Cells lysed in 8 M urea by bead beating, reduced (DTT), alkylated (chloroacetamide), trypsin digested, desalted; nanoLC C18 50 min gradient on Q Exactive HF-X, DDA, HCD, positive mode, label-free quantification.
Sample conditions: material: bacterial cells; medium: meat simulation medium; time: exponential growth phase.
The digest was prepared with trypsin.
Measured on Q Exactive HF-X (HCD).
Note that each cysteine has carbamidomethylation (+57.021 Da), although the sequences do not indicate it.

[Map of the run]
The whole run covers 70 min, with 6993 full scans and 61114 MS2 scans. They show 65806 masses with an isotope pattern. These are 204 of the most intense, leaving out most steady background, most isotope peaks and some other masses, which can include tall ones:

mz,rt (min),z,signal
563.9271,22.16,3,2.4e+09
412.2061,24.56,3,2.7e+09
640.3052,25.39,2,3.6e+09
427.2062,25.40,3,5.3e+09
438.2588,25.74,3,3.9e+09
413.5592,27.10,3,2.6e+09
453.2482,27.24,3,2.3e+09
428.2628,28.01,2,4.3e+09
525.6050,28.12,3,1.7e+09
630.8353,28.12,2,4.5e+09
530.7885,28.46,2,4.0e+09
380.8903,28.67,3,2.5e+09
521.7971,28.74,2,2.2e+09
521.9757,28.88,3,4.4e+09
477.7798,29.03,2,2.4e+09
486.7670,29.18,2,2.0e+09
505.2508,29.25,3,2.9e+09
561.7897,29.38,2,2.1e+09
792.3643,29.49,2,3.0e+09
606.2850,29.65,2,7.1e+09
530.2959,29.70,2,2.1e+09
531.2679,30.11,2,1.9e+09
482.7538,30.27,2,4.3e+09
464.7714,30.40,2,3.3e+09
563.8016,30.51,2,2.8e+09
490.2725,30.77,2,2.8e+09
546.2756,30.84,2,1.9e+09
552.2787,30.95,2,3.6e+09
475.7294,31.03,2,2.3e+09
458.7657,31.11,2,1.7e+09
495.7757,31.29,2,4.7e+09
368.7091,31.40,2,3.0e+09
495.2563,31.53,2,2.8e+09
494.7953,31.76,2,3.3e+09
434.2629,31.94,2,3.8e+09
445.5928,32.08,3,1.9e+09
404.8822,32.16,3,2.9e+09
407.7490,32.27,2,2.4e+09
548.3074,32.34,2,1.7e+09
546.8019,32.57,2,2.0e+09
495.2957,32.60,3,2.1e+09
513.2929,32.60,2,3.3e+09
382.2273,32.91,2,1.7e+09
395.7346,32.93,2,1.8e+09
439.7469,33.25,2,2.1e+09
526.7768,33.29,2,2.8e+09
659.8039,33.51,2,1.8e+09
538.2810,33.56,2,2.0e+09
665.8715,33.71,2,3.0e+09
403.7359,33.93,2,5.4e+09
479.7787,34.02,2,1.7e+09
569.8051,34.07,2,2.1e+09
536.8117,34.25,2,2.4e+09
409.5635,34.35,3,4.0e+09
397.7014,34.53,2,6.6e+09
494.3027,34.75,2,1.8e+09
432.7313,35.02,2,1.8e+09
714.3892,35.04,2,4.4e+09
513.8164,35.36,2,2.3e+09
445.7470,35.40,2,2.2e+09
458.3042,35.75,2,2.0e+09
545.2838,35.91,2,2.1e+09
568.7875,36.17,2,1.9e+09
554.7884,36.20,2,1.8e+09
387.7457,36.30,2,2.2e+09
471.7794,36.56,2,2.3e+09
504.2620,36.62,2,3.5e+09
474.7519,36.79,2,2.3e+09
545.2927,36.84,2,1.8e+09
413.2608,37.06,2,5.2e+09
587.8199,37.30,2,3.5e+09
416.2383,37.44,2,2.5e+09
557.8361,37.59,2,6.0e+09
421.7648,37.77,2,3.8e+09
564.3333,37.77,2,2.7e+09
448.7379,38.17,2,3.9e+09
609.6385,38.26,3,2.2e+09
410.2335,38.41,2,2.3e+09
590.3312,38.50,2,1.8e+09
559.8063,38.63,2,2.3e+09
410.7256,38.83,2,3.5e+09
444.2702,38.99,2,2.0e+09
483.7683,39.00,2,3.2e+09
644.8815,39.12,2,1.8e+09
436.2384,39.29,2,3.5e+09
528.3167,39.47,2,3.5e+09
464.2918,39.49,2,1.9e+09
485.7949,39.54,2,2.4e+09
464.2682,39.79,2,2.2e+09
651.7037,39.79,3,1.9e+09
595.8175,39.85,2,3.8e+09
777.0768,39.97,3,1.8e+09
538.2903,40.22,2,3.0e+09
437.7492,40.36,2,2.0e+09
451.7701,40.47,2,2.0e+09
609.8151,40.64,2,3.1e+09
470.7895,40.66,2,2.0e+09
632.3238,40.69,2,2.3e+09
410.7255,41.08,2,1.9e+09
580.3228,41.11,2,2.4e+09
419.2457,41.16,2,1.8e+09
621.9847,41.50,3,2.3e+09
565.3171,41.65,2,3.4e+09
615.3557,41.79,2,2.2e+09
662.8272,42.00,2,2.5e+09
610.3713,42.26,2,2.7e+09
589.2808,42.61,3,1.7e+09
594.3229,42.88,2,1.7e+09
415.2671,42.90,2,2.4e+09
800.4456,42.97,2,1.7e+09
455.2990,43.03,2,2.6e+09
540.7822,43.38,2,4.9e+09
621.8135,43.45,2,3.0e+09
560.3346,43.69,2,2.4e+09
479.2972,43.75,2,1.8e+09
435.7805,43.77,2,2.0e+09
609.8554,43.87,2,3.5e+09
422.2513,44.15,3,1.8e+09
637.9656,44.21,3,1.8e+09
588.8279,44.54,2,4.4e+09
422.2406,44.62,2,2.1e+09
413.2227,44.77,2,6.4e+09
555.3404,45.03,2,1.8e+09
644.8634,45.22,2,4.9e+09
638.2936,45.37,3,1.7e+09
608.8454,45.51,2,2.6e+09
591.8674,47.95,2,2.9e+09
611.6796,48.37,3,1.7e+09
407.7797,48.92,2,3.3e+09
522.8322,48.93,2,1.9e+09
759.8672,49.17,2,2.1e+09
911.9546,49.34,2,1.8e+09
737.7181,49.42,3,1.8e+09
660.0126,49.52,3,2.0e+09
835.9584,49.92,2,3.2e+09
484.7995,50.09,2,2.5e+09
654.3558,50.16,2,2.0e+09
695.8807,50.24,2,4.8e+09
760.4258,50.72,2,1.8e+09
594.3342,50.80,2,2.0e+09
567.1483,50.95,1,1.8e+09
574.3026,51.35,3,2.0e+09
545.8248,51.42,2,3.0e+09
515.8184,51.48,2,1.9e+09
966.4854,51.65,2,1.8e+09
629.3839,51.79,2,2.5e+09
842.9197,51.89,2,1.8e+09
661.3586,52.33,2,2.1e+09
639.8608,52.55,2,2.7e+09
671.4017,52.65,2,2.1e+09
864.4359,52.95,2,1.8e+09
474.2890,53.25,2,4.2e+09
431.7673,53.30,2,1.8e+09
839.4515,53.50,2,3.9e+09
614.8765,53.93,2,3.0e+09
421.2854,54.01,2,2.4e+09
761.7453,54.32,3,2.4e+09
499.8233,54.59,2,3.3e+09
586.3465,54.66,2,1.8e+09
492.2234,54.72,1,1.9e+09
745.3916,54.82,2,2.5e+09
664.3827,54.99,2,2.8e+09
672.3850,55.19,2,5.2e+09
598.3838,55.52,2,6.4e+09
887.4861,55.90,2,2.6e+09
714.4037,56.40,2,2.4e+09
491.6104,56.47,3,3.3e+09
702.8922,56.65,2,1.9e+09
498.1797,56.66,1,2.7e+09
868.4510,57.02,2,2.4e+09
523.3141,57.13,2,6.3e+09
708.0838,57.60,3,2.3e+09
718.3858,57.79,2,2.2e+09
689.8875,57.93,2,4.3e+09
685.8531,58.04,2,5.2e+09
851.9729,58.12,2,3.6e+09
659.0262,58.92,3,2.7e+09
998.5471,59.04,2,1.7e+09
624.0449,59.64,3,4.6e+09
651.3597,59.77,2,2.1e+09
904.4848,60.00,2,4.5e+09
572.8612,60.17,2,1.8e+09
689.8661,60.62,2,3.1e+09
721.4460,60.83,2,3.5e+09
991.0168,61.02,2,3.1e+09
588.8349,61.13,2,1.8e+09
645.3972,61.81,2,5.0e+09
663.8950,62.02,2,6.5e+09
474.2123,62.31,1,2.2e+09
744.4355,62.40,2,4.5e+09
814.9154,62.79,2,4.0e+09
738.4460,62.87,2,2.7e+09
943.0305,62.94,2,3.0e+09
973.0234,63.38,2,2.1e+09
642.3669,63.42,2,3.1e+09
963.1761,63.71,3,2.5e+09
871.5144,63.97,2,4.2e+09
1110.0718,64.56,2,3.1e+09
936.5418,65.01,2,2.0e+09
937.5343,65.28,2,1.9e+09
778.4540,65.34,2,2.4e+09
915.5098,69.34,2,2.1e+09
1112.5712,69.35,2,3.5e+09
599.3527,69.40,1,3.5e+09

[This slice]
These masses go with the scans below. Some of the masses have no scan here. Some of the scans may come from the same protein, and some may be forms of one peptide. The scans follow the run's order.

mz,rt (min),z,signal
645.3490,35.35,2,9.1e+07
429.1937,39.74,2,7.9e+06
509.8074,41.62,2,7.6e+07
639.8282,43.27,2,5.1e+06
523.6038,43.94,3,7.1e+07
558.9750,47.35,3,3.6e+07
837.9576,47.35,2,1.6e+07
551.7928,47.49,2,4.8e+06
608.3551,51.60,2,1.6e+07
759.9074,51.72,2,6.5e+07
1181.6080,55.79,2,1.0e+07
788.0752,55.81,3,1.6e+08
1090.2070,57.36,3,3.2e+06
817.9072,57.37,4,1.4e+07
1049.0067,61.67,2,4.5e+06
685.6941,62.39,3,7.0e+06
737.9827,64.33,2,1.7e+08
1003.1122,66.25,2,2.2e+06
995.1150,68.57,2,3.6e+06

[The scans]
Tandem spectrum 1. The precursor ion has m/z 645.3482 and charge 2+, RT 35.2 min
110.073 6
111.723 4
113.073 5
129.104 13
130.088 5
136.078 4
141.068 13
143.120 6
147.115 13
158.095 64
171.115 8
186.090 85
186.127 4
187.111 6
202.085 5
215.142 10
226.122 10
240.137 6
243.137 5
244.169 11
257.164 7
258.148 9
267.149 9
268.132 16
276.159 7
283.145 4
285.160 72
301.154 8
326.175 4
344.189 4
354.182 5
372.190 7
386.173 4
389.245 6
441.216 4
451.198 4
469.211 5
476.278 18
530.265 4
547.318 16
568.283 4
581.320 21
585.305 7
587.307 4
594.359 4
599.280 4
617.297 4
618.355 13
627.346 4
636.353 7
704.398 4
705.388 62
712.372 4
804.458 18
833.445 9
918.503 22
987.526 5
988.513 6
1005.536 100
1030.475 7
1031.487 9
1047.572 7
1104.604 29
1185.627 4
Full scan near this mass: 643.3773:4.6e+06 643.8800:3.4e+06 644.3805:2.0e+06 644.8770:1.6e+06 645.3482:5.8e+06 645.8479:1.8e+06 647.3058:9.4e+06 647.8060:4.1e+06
Fragment matches: y1+ (147.12); y2+ (276.16); y3+ (389.25); y4+ (476.28); y5+ (547.32); y6+ (618.36); y7+ (705.39); y8+ (804.46); y9+ (918.50); y10+ (1005.54); y11+ (1104.60); b2+ (186.09); b3+ (285.16); b4+ (372.19); b6+ (585.31); y1-H2O+ (129.10); y1-NH3+ (130.09); y2-H2O+ (258.15); y7-H2O++ (344.19); y10-H2O+ (987.53); y10-NH3+ (988.51); b3-H2O+ (267.15); b3-NH3+ (268.13); b4-H2O+ (354.18); b5-NH3+ (469.21); b6-NH3+ (568.28); a2+ (158.10); a3+ (257.16); AV-CO internal (143.12); AV internal (171.12); VS internal (187.11); SN internal (202.09); IE-CO internal (215.14); IE internal (243.14); VSN-H2O internal (283.15); VSN internal (301.15)
Best hit: NAVSNVSAASIEK, 0.99

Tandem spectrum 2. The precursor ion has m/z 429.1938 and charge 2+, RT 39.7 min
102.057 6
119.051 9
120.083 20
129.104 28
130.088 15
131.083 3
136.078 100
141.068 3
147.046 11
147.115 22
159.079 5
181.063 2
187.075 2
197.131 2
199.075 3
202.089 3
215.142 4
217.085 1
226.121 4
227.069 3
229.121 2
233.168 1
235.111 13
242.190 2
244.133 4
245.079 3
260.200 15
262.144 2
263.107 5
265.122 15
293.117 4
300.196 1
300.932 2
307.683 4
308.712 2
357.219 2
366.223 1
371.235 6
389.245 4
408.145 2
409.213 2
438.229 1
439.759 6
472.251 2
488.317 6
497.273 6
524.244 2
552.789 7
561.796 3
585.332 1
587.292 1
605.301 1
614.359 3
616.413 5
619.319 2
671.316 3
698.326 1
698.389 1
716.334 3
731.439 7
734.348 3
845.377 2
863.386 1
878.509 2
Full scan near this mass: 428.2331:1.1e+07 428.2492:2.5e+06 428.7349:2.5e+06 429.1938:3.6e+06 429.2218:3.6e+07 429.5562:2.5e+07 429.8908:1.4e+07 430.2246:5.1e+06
Fragment matches: y1+ (147.12); y2+ (262.14); y3+ (409.21); y4+ (524.24); y5+ (671.32); b2+ (187.08); y1-H2O+ (129.10); y1-NH3+ (130.09); y2-H2O+ (244.13); a2+ (159.08); immonium E (102.06); immonium F (120.08)
Best hit: GEFDFDK, 0.85

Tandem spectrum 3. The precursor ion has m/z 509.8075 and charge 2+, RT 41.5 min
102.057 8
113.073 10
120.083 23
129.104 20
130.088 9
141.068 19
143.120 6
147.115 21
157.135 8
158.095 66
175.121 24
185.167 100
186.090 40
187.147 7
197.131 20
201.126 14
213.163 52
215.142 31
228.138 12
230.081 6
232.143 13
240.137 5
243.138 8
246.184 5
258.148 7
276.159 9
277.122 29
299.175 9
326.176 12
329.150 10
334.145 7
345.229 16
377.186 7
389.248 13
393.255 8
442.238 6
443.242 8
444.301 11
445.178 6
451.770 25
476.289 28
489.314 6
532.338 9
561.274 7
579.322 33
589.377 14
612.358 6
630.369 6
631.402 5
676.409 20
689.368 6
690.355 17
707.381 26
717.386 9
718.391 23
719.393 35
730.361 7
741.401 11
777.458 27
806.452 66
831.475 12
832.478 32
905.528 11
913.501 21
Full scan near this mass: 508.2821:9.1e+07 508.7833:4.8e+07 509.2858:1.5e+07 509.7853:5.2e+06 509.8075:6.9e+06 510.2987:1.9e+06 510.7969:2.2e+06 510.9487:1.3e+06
Fragment matches: y1+ (147.12); y2+ (246.18); y3+ (393.26); y5+ (579.32); y6+ (707.38); y7+ (806.45); y8+ (905.53); b2+ (213.16); y1-H2O+ (129.10); y1-NH3+ (130.09); y6-H2O+ (689.37); y6-NH3+ (690.36); a2+ (185.17); GEF internal (334.15); immonium E (102.06); immonium F (120.08)
Best hit: LVVQGEFVK, 0.99
Apparently also in the isolation window: ELTSLSTIR, charge 2, m/z 510.30; its peaks: y1+ (175.12); b2+ (243.14); y4+ (476.29); y5+ (589.38); y6+ (676.41); y7+ (777.46)

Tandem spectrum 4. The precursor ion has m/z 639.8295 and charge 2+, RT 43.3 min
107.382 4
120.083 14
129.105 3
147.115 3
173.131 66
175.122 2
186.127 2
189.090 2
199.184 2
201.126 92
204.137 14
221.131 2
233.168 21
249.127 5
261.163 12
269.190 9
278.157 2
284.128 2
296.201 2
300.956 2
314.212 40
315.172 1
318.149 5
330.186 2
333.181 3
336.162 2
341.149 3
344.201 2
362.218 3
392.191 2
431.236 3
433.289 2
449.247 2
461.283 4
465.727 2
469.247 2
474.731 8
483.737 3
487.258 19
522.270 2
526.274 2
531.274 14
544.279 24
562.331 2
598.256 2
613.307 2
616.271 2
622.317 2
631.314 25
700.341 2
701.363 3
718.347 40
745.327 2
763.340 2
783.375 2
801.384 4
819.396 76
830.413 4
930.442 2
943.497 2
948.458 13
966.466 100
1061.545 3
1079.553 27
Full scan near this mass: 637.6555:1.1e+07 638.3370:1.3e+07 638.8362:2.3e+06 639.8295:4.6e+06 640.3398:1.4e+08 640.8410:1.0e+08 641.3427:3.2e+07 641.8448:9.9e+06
Fragment matches: y1+ (175.12); y6+ (701.36); y7+ (830.41); y8+ (943.50); b2+ (189.09); b3+ (336.16); b4+ (449.25); b3-H2O+ (318.15); b4-H2O+ (431.24); precursor-NH3++ (631.31); immonium F (120.08)
Best hit: TSFIETVNPDR, 0.90

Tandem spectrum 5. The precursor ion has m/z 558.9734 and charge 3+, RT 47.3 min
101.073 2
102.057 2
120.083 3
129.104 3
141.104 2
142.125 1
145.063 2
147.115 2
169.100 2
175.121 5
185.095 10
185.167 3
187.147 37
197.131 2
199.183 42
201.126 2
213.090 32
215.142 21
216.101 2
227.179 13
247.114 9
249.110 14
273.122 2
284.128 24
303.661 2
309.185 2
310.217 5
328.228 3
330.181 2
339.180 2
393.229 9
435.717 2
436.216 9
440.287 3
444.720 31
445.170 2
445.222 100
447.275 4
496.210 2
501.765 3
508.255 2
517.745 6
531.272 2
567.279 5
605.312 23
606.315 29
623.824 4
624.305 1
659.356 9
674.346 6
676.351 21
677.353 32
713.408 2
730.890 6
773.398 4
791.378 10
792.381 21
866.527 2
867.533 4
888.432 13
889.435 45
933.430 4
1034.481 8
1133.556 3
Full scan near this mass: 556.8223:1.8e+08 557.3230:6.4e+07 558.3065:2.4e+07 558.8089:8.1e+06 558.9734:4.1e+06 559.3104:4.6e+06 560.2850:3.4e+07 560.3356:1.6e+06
Fragment matches: y1+ (175.12); y4+ (447.28); y6+ (659.36); y6++ (330.18); y7+ (773.40); y8+ (933.43); y9+ (1034.48); y9++ (517.75); y10+ (1133.56); y10++ (567.28); y11++ (623.82); y12++ (674.35); y13++ (730.89); b2+ (215.14); b3+ (328.23); b2-H2O+ (197.13); b3-H2O+ (310.22); a2+ (187.15)
Best hit: TLLTLVTCNPDGSKR, 0.99

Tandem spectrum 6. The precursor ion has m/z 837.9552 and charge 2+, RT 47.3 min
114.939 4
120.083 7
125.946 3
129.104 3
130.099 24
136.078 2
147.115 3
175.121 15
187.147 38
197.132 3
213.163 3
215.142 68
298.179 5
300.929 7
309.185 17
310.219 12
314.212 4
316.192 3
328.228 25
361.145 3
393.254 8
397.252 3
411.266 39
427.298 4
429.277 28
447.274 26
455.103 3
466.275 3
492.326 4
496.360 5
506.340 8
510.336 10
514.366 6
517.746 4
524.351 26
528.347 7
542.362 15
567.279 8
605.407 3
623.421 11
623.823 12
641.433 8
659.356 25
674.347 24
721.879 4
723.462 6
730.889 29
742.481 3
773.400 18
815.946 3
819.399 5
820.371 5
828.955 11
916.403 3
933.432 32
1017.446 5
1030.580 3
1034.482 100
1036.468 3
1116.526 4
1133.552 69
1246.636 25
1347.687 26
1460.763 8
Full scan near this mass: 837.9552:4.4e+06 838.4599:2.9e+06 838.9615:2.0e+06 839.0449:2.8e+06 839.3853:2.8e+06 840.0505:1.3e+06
The same neutral mass as scan 5, at another charge and at about the same time. Recurring here: that scan's y8+, y9+, y9++, y10+, y10++, y11++, y12++ and y13++.
Fragment matches: y1+ (175.12); y4+ (447.27); y6+ (659.36); y7+ (773.40); y8+ (933.43); y9+ (1034.48); y9++ (517.75); y10+ (1133.55); y10++ (567.28); y11+ (1246.64); y11++ (623.82); y12+ (1347.69); y12++ (674.35); y13+ (1460.76); y13++ (730.89); b2+ (215.14); b3+ (328.23); b4+ (429.28); b5+ (542.36); b6+ (641.43); b7+ (742.48); y8-NH3+ (916.40); y10-NH3+ (1116.53); y13-H2O++ (721.88); b2-H2O+ (197.13); b3-H2O+ (310.22); b4-H2O+ (411.27); b5-H2O+ (524.35); b6-H2O+ (623.42); a2+ (187.15); a5+ (514.37); precursor-H2O++ (828.96); LV internal (213.16); TLV internal (314.21); LTLV internal (427.30)
Best hit: TLLTLVTCNPDGSKR, 0.99

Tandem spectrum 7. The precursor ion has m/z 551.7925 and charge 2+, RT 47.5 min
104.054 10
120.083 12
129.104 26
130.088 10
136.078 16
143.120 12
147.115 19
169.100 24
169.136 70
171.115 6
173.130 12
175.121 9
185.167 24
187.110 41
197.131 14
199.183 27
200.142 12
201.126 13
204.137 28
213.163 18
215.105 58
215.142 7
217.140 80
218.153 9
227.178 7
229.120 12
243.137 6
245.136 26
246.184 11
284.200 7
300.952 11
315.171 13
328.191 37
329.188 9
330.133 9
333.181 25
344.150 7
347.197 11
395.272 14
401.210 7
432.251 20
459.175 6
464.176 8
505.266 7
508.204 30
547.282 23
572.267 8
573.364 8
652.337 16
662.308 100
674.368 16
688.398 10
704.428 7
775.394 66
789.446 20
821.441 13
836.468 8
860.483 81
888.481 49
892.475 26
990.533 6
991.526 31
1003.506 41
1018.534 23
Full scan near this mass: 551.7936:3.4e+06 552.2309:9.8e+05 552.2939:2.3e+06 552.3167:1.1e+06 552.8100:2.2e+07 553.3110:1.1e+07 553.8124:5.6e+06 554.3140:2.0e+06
Fragment matches: y1+ (147.12); y2+ (204.14); y3+ (333.18); y4+ (432.25); y5+ (547.28); y6+ (662.31); y7+ (775.39); y8+ (888.48); y9+ (1003.51); b2+ (215.11); b3+ (328.19); y1-H2O+ (129.10); y1-NH3+ (130.09); y3-H2O+ (315.17); a2+ (187.11); DDV internal (330.13); IDD internal (344.15); DDVE internal (459.18)
Best hit: VDLIDDVEGK, 0.99

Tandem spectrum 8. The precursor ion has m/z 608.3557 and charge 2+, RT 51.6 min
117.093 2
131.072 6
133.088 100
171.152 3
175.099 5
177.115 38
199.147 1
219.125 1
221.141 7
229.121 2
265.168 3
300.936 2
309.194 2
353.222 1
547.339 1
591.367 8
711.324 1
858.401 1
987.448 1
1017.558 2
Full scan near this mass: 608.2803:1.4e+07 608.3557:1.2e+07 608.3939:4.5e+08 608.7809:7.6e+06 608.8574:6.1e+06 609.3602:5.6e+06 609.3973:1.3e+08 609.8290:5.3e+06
Fragment matches: y9+ (1017.56); b2+ (199.15); a2+ (171.15)
Best hit: VVDLDLETIAK, 0.60

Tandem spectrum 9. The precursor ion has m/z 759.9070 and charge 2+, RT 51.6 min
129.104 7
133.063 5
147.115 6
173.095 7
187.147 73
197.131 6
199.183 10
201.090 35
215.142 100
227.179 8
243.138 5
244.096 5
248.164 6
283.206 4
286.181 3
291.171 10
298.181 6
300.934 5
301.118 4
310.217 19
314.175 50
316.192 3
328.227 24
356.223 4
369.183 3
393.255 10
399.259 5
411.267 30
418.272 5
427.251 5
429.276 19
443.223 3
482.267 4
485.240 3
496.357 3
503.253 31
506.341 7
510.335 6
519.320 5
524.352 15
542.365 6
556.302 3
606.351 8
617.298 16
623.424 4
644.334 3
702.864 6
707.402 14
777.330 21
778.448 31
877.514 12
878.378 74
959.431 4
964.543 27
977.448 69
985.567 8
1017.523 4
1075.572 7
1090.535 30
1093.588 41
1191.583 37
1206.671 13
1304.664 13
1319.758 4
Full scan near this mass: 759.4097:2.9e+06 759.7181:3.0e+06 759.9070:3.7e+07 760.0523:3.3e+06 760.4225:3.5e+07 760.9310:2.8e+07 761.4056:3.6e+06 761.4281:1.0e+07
Relative to scan 6, the neutral mass is about 156.10 Da lighter. Recurring here: that scan's b2+, b3+, b4+ and b5+. Shifted by that mass: that scan's y4+ to 291.17 (y3+ here), y6+ to 503.25 (y5+ here), y7+ to 617.30 (y6+ here), y8+ to 777.33 (y7+ here), y9+ to 878.38 (y8+ here).
Fragment matches: y1+ (147.12); y3+ (291.17); y5+ (503.25); y6+ (617.30); y7+ (777.33); y8+ (878.38); y9+ (977.45); y10+ (1090.54); y11+ (1191.58); y12+ (1304.66); b2+ (215.14); b3+ (328.23); b4+ (429.28); b5+ (542.37); y1-H2O+ (129.10); y5-H2O+ (485.24); y9-H2O+ (959.43); b2-H2O+ (197.13); b3-H2O+ (310.22); b4-H2O+ (411.27); b5-H2O+ (524.35); b6-H2O+ (623.42); a2+ (187.15); LL-CO internal (199.18); LL internal (227.18)
Best hit: TLLTLVTCNPDGSK, 0.99
Apparently also in the isolation window: AELIESVATSTGLTK, charge 2, m/z 760.43; its peaks: b2+ (201.09); y2+ (248.16); b3+ (314.18); y4+ (418.27); y5+ (519.32); b5+ (556.30); y6+ (606.35); y7+ (707.40); y9+ (877.51); y10+ (964.54); y11+ (1093.59); y12+ (1206.67); y13+ (1319.76)

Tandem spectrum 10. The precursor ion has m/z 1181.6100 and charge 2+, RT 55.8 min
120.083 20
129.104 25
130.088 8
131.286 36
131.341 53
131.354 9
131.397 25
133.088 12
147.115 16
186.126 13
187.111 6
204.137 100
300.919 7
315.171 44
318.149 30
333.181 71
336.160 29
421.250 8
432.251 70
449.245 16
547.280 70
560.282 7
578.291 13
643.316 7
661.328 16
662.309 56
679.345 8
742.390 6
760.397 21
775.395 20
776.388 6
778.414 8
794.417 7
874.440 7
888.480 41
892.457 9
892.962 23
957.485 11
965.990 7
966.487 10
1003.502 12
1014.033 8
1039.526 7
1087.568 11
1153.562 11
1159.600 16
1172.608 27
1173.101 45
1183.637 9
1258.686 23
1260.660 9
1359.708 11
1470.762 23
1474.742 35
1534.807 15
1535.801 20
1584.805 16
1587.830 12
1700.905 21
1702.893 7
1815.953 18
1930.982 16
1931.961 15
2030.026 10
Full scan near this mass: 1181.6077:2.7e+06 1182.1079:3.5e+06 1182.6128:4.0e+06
Relative to scan 4, this peptide measures about 1083.56 Da heavier. Shared peaks include that scan's b3+ and b4+. Moved by the same mass: scan 4's y1+ to 1258.69 (y11+ here).
Fragment matches: y1+ (147.12); y2+ (204.14); y3+ (333.18); y4+ (432.25); y5+ (547.28); y6+ (662.31); y7+ (775.40); y8+ (888.48); y9+ (1003.50); y11+ (1258.69); y13+ (1470.76); y14+ (1584.81); y16++ (892.96); y17++ (957.49); y18++ (1014.03); y19++ (1087.57); b3+ (336.16); b4+ (449.25); b5+ (578.29); b6+ (679.35); b7+ (778.41); b8+ (892.46); b12+ (1359.71); b13+ (1474.74); b14+ (1587.83); b14++ (794.42); b15+ (1700.91); b16+ (1815.95); b17+ (1930.98); b17++ (965.99); b18+ (2030.03); y1-H2O+ (129.10); y1-NH3+ (130.09); y2-H2O+ (186.13); y2-NH3+ (187.11); y3-H2O+ (315.17); b3-H2O+ (318.15); b5-H2O+ (560.28); b6-H2O+ (661.33); b7-H2O+ (760.40); b8-H2O+ (874.44); a4+ (421.25); precursor-H2O++ (1172.61); precursor-NH3++ (1173.10); immonium F (120.08); b17++ 13C (966.49)
Best hit: TSFIETVNPDRVDLIDDVEGK, 0.99

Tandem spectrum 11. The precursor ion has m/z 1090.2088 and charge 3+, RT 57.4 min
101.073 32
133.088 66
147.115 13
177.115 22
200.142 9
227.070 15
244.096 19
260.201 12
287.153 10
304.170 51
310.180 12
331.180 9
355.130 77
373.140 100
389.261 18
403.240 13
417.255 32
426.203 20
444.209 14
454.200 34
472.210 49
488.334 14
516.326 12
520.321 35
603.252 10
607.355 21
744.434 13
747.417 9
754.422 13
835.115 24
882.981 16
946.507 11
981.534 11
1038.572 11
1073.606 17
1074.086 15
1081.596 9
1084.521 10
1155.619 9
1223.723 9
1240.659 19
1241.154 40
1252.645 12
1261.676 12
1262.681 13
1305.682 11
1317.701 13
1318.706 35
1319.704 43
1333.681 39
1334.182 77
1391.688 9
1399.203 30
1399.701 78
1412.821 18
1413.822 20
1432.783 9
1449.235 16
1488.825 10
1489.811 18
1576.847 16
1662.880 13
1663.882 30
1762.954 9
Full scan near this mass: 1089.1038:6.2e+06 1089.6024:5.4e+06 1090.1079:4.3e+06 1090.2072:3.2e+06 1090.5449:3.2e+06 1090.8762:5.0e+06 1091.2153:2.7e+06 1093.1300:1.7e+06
Fragment matches: y1+ (147.12); y2+ (310.18); y4+ (520.32); y5+ (607.36); y6+ (754.42); y10+ (1223.72); y17++ (981.53); y22++ (1240.66); y24++ (1333.68); y25++ (1399.20); b3+ (373.14); b4+ (472.21); b5+ (603.25); b2-H2O+ (227.07); b3-H2O+ (355.13); b4-H2O+ (454.20); precursor-NH3+++ (1084.52); GEG internal (244.10); immonium Q (101.07); y22++ 13C (1241.15); y24++ 13C (1334.18); y25++ 13C (1399.70)
Best hit: EDQVMGEGNYALAGHNMIDKDLLFSPLYK, 0.90
Apparently also in the isolation window: FGVIVSSGIGGMNTIQEQVIK, charge 2, m/z 1089.10; its peaks: y2+ (260.20); b3+ (304.17); b4+ (417.26); b5+ (516.33); y6+ (744.43); b8+ (747.42); y12+ (1317.70)

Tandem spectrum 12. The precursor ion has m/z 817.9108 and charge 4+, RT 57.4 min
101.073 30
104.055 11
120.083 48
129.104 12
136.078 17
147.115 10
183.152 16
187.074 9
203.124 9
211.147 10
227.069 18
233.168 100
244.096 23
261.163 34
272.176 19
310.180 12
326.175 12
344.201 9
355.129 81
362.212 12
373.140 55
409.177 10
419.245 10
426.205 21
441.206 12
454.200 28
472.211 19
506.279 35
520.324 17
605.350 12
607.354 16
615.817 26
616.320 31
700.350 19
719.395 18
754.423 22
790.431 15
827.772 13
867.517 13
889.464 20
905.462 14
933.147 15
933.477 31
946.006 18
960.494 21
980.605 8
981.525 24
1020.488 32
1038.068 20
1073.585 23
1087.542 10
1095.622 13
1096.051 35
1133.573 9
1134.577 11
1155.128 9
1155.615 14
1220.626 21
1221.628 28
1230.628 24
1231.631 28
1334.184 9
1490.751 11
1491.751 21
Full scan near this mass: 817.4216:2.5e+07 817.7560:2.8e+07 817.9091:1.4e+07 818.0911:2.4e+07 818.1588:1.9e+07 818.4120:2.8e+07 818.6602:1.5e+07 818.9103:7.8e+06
The same neutral mass as scan 11, at another charge and at about the same time. Shared peaks include scan 11's b3+, b4+, y1+, y2+, y4+, y5+, y6+ and y17++.
Fragment matches: y1+ (147.12); y2+ (310.18); y4+ (520.32); y5+ (607.35); y6+ (754.42); y7+ (867.52); y9+ (1095.62); y16++ (946.01); y17++ (981.53); y18++ (1038.07); y19++ (1073.59); y20++ (1155.13); y24+++ (889.46); y25+++ (933.15); b3+ (373.14); b4+ (472.21); y1-H2O+ (129.10); b2-H2O+ (227.07); b3-H2O+ (355.13); b4-H2O+ (454.20); GEG internal (244.10); immonium Q (101.07); immonium M (104.06); immonium F (120.08); immonium Y (136.08); y25+++ 13C (933.48)
Best hit: EDQVMGEGNYALAGHNMIDKDLLFSPLYK, 0.90

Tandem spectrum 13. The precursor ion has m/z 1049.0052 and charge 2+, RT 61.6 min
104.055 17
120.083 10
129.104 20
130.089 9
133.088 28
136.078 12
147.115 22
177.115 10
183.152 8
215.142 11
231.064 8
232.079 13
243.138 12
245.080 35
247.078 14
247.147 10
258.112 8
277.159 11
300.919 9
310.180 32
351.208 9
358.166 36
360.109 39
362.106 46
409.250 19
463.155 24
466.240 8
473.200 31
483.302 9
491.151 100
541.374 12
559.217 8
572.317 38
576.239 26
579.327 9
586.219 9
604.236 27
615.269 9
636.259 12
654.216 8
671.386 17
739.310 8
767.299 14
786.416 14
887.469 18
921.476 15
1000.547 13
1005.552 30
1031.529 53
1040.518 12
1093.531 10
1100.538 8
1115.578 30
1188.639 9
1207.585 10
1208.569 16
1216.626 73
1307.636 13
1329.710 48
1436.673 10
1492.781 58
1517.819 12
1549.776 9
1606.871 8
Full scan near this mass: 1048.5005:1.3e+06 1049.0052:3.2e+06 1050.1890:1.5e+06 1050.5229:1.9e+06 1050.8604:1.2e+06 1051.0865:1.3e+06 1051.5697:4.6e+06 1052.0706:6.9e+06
Fragment matches: y1+ (147.12); y2+ (310.18); y3+ (409.25); y4+ (572.32); y5+ (671.39); y6+ (786.42); y7+ (887.47); y8+ (1000.55); y9+ (1115.58); y10+ (1216.63); y11+ (1329.71); y12+ (1492.78); b2+ (247.08); b3+ (362.11); b4+ (491.15); b5+ (604.24); b6+ (767.30); y1-H2O+ (129.10); y1-NH3+ (130.09); a4+ (463.16); a5+ (576.24); a6+ (739.31); LT internal (215.14); DD internal (231.06); EI internal (243.14); DE internal (245.08); IY internal (277.16); DEI internal (358.17); DDE internal (360.11); immonium M (104.06); immonium Y (136.08)
Best hit: MDDEIYLTDLTDVYVYK at M+1, 0.99

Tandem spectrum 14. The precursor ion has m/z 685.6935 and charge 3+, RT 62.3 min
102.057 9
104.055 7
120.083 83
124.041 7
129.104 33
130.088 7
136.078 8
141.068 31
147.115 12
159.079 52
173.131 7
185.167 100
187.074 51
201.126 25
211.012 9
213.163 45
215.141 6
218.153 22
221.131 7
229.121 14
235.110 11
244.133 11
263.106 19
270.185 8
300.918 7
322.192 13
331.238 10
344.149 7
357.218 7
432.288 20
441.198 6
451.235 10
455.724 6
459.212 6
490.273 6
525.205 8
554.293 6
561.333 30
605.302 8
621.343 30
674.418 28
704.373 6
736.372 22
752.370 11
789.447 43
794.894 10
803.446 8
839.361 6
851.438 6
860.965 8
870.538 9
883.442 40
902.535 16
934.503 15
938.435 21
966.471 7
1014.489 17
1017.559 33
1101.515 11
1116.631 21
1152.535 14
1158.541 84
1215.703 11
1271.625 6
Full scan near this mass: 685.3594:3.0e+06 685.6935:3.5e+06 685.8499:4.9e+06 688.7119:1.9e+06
Fragment matches: y1+ (147.12); y2+ (218.15); y3+ (331.24); y4+ (432.29); y5+ (561.33); y6+ (674.42); y7+ (789.45); y8+ (902.54); y9+ (1017.56); y10+ (1116.63); y11+ (1215.70); y14++ (803.45); y15++ (860.97); y16++ (934.50); b2+ (187.07); b7+ (839.36); b8+ (938.44); b10+ (1152.54); y1-H2O+ (129.10); y1-NH3+ (130.09); y2-NH3+ (201.13); a2+ (159.08); TI internal (215.14); DL internal (229.12); FD-CO internal (235.11); DK internal (244.13); FD internal (263.11); DLD internal (344.15); DLET internal (459.21); FDKV internal (490.27); FDFD internal (525.21); immonium E (102.06); immonium F (120.08)
Best hit: GEFDFDKVVDLDLETIAK at M+1, 0.99

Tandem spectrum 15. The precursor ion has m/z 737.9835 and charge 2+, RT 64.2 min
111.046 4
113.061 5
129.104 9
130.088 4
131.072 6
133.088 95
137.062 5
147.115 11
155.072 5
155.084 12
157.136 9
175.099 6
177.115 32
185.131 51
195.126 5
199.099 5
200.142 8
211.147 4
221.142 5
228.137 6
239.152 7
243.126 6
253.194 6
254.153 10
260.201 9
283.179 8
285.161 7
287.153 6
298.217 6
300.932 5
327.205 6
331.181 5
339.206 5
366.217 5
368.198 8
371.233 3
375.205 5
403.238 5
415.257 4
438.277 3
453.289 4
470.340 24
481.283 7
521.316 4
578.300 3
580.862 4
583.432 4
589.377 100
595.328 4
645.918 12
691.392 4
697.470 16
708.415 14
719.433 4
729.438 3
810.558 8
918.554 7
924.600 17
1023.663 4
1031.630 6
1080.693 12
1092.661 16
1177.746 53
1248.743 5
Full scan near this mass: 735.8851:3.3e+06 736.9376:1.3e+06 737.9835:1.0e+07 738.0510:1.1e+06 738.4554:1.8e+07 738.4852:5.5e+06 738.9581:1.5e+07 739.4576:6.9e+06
Fragment matches: y1+ (147.12); y2+ (260.20); y4+ (470.34); y5+ (583.43); y6+ (697.47); y7+ (810.56); y8+ (924.60); y9+ (1023.66); y10+ (1080.69); y11+ (1177.75); y11++ (589.38); y12++ (645.92); b2+ (185.13); b3+ (298.22); y1-H2O+ (129.10); y1-NH3+ (130.09); y11-NH3++ (580.86); a2+ (157.14); PG internal (155.08); NI-CO internal (200.14); IP internal (211.15); NI internal (228.14); PGV internal (254.15); VNI internal (327.21); AIPG internal (339.21); PGVN internal (368.20); INLP internal (438.28); PGVNI internal (481.28); PGVNIN internal (595.33)
Best hit: IAIPGVNINLPIIK, 0.99

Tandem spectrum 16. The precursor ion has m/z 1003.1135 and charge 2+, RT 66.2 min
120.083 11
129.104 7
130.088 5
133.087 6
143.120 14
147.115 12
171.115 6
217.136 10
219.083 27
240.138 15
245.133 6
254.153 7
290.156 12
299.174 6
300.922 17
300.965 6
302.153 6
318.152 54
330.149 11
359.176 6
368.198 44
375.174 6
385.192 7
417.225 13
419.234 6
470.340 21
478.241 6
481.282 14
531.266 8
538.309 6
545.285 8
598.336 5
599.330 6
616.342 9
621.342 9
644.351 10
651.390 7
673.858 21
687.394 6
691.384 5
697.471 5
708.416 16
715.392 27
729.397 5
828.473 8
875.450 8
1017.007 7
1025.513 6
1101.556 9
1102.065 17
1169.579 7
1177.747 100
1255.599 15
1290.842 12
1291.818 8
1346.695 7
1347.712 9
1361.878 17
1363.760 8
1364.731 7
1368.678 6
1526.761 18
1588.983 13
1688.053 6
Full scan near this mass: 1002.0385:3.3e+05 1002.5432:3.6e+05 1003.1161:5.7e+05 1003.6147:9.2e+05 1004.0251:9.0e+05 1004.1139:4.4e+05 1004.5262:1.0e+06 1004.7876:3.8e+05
Compared with scan 15, the neutral mass is about 530.26 Da heavier. The peaks in common include that scan's y1+, y4+, y6+ and y11+. Shifted by that mass: scan 15's b2+ to 715.39 (b8+ here), b3+ to 828.47 (b9+ here).
Fragment matches: y1+ (147.12); y4+ (470.34); y6+ (697.47); y11+ (1177.75); y12+ (1290.84); y13+ (1361.88); y17+ (1688.05); b2+ (219.08); b3+ (318.15); b4+ (417.23); b6+ (531.27); b7+ (644.35); b8+ (715.39); b9+ (828.47); y1-H2O+ (129.10); y1-NH3+ (130.09); b3-CH4SO+ (254.15); b8-CH4SO+ (651.39); a3+ (290.16); a8+ (687.39); AV-CO internal (143.12); AV internal (171.12); GGIA internal (299.17); PGVN internal (368.20); PGVNI internal (481.28)
Best hit: M[Oxidation]AVVGGIAIPGVNINLPIIK, 0.99

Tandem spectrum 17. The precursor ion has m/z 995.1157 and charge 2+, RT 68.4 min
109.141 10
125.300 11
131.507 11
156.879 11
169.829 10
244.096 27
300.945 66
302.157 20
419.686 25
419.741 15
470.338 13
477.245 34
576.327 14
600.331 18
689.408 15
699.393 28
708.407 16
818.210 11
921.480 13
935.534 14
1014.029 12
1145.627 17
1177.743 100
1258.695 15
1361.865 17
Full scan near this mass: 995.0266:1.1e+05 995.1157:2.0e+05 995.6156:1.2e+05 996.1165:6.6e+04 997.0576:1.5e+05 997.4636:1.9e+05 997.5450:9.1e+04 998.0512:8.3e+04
Compared with scan 16, this peptide measures about 16.00 Da lighter. Recurring here: scan 16's y4+, y11+ and y13+. Shifted by that mass: that scan's b3+ to 302.16, b8+ to 699.39.
Fragment matches: y4+ (470.34); y11+ (1177.74); y13+ (1361.87); b3+ (302.16); b8+ (699.39)
Best hit: MAVVGGIAIPGVNINLPIIK, 0.90

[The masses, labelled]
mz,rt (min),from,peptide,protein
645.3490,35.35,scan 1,NAVSNVSAASIEK,Class A sortase (A0A2R7ZVL6)
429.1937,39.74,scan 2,GEFDFDK,Class A sortase (A0A2R7ZVL6)
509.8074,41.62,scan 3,LVVQGEFVK,Class A sortase (A0A2R7ZVL6)
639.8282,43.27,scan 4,TSFIETVNPDR,Class A sortase (A0A2R7ZVL6)
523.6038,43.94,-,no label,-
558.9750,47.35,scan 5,TLLTLVTCNPDGSKR,Class A sortase (A0A2R7ZVL6)
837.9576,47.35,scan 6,TLLTLVTCNPDGSKR,Class A sortase (A0A2R7ZVL6)
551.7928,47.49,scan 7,VDLIDDVEGK,Class A sortase (A0A2R7ZVL6)
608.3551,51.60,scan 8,VVDLDLETIAK (uncertain),"Class A sortase (A0A2R7ZVL6), if the peptide is right"
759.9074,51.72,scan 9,TLLTLVTCNPDGSK,Class A sortase (A0A2R7ZVL6)
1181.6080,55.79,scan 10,TSFIETVNPDRVDLIDDVEGK,Class A sortase (A0A2R7ZVL6)
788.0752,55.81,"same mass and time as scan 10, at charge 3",TSFIETVNPDRVDLIDDVEGK,Class A sortase (A0A2R7ZVL6)
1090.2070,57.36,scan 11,EDQVMGEGNYALAGHNMIDKDLLFSPLYK,Class A sortase (A0A2R7ZVL6)
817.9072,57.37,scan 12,EDQVMGEGNYALAGHNMIDKDLLFSPLYK,Class A sortase (A0A2R7ZVL6)
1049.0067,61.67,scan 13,MDDEIYLTDLTDVYVYK at M+1,Class A sortase (A0A2R7ZVL6)
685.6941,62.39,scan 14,GEFDFDKVVDLDLETIAK at M+1,Class A sortase (A0A2R7ZVL6)
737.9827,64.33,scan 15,IAIPGVNINLPIIK,Class A sortase (A0A2R7ZVL6)
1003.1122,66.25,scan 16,M[Oxidation]AVVGGIAIPGVNINLPIIK,Class A sortase (A0A2R7ZVL6)
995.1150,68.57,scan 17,MAVVGGIAIPGVNINLPIIK,Class A sortase (A0A2R7ZVL6)

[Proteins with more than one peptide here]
- Scans 1, 2, 3, 4, 5, 6, 7, 9, 10, 11, 12, 13, 14, 15, 16 and 17: 13 peptides of Class A sortase (CKN69_08945, A0A2R7ZVL6). These scans cover residues 47-59, 65-82, 90-109, 125-153 and 156-217 of its 240 residues. Scan 8 may belong here too.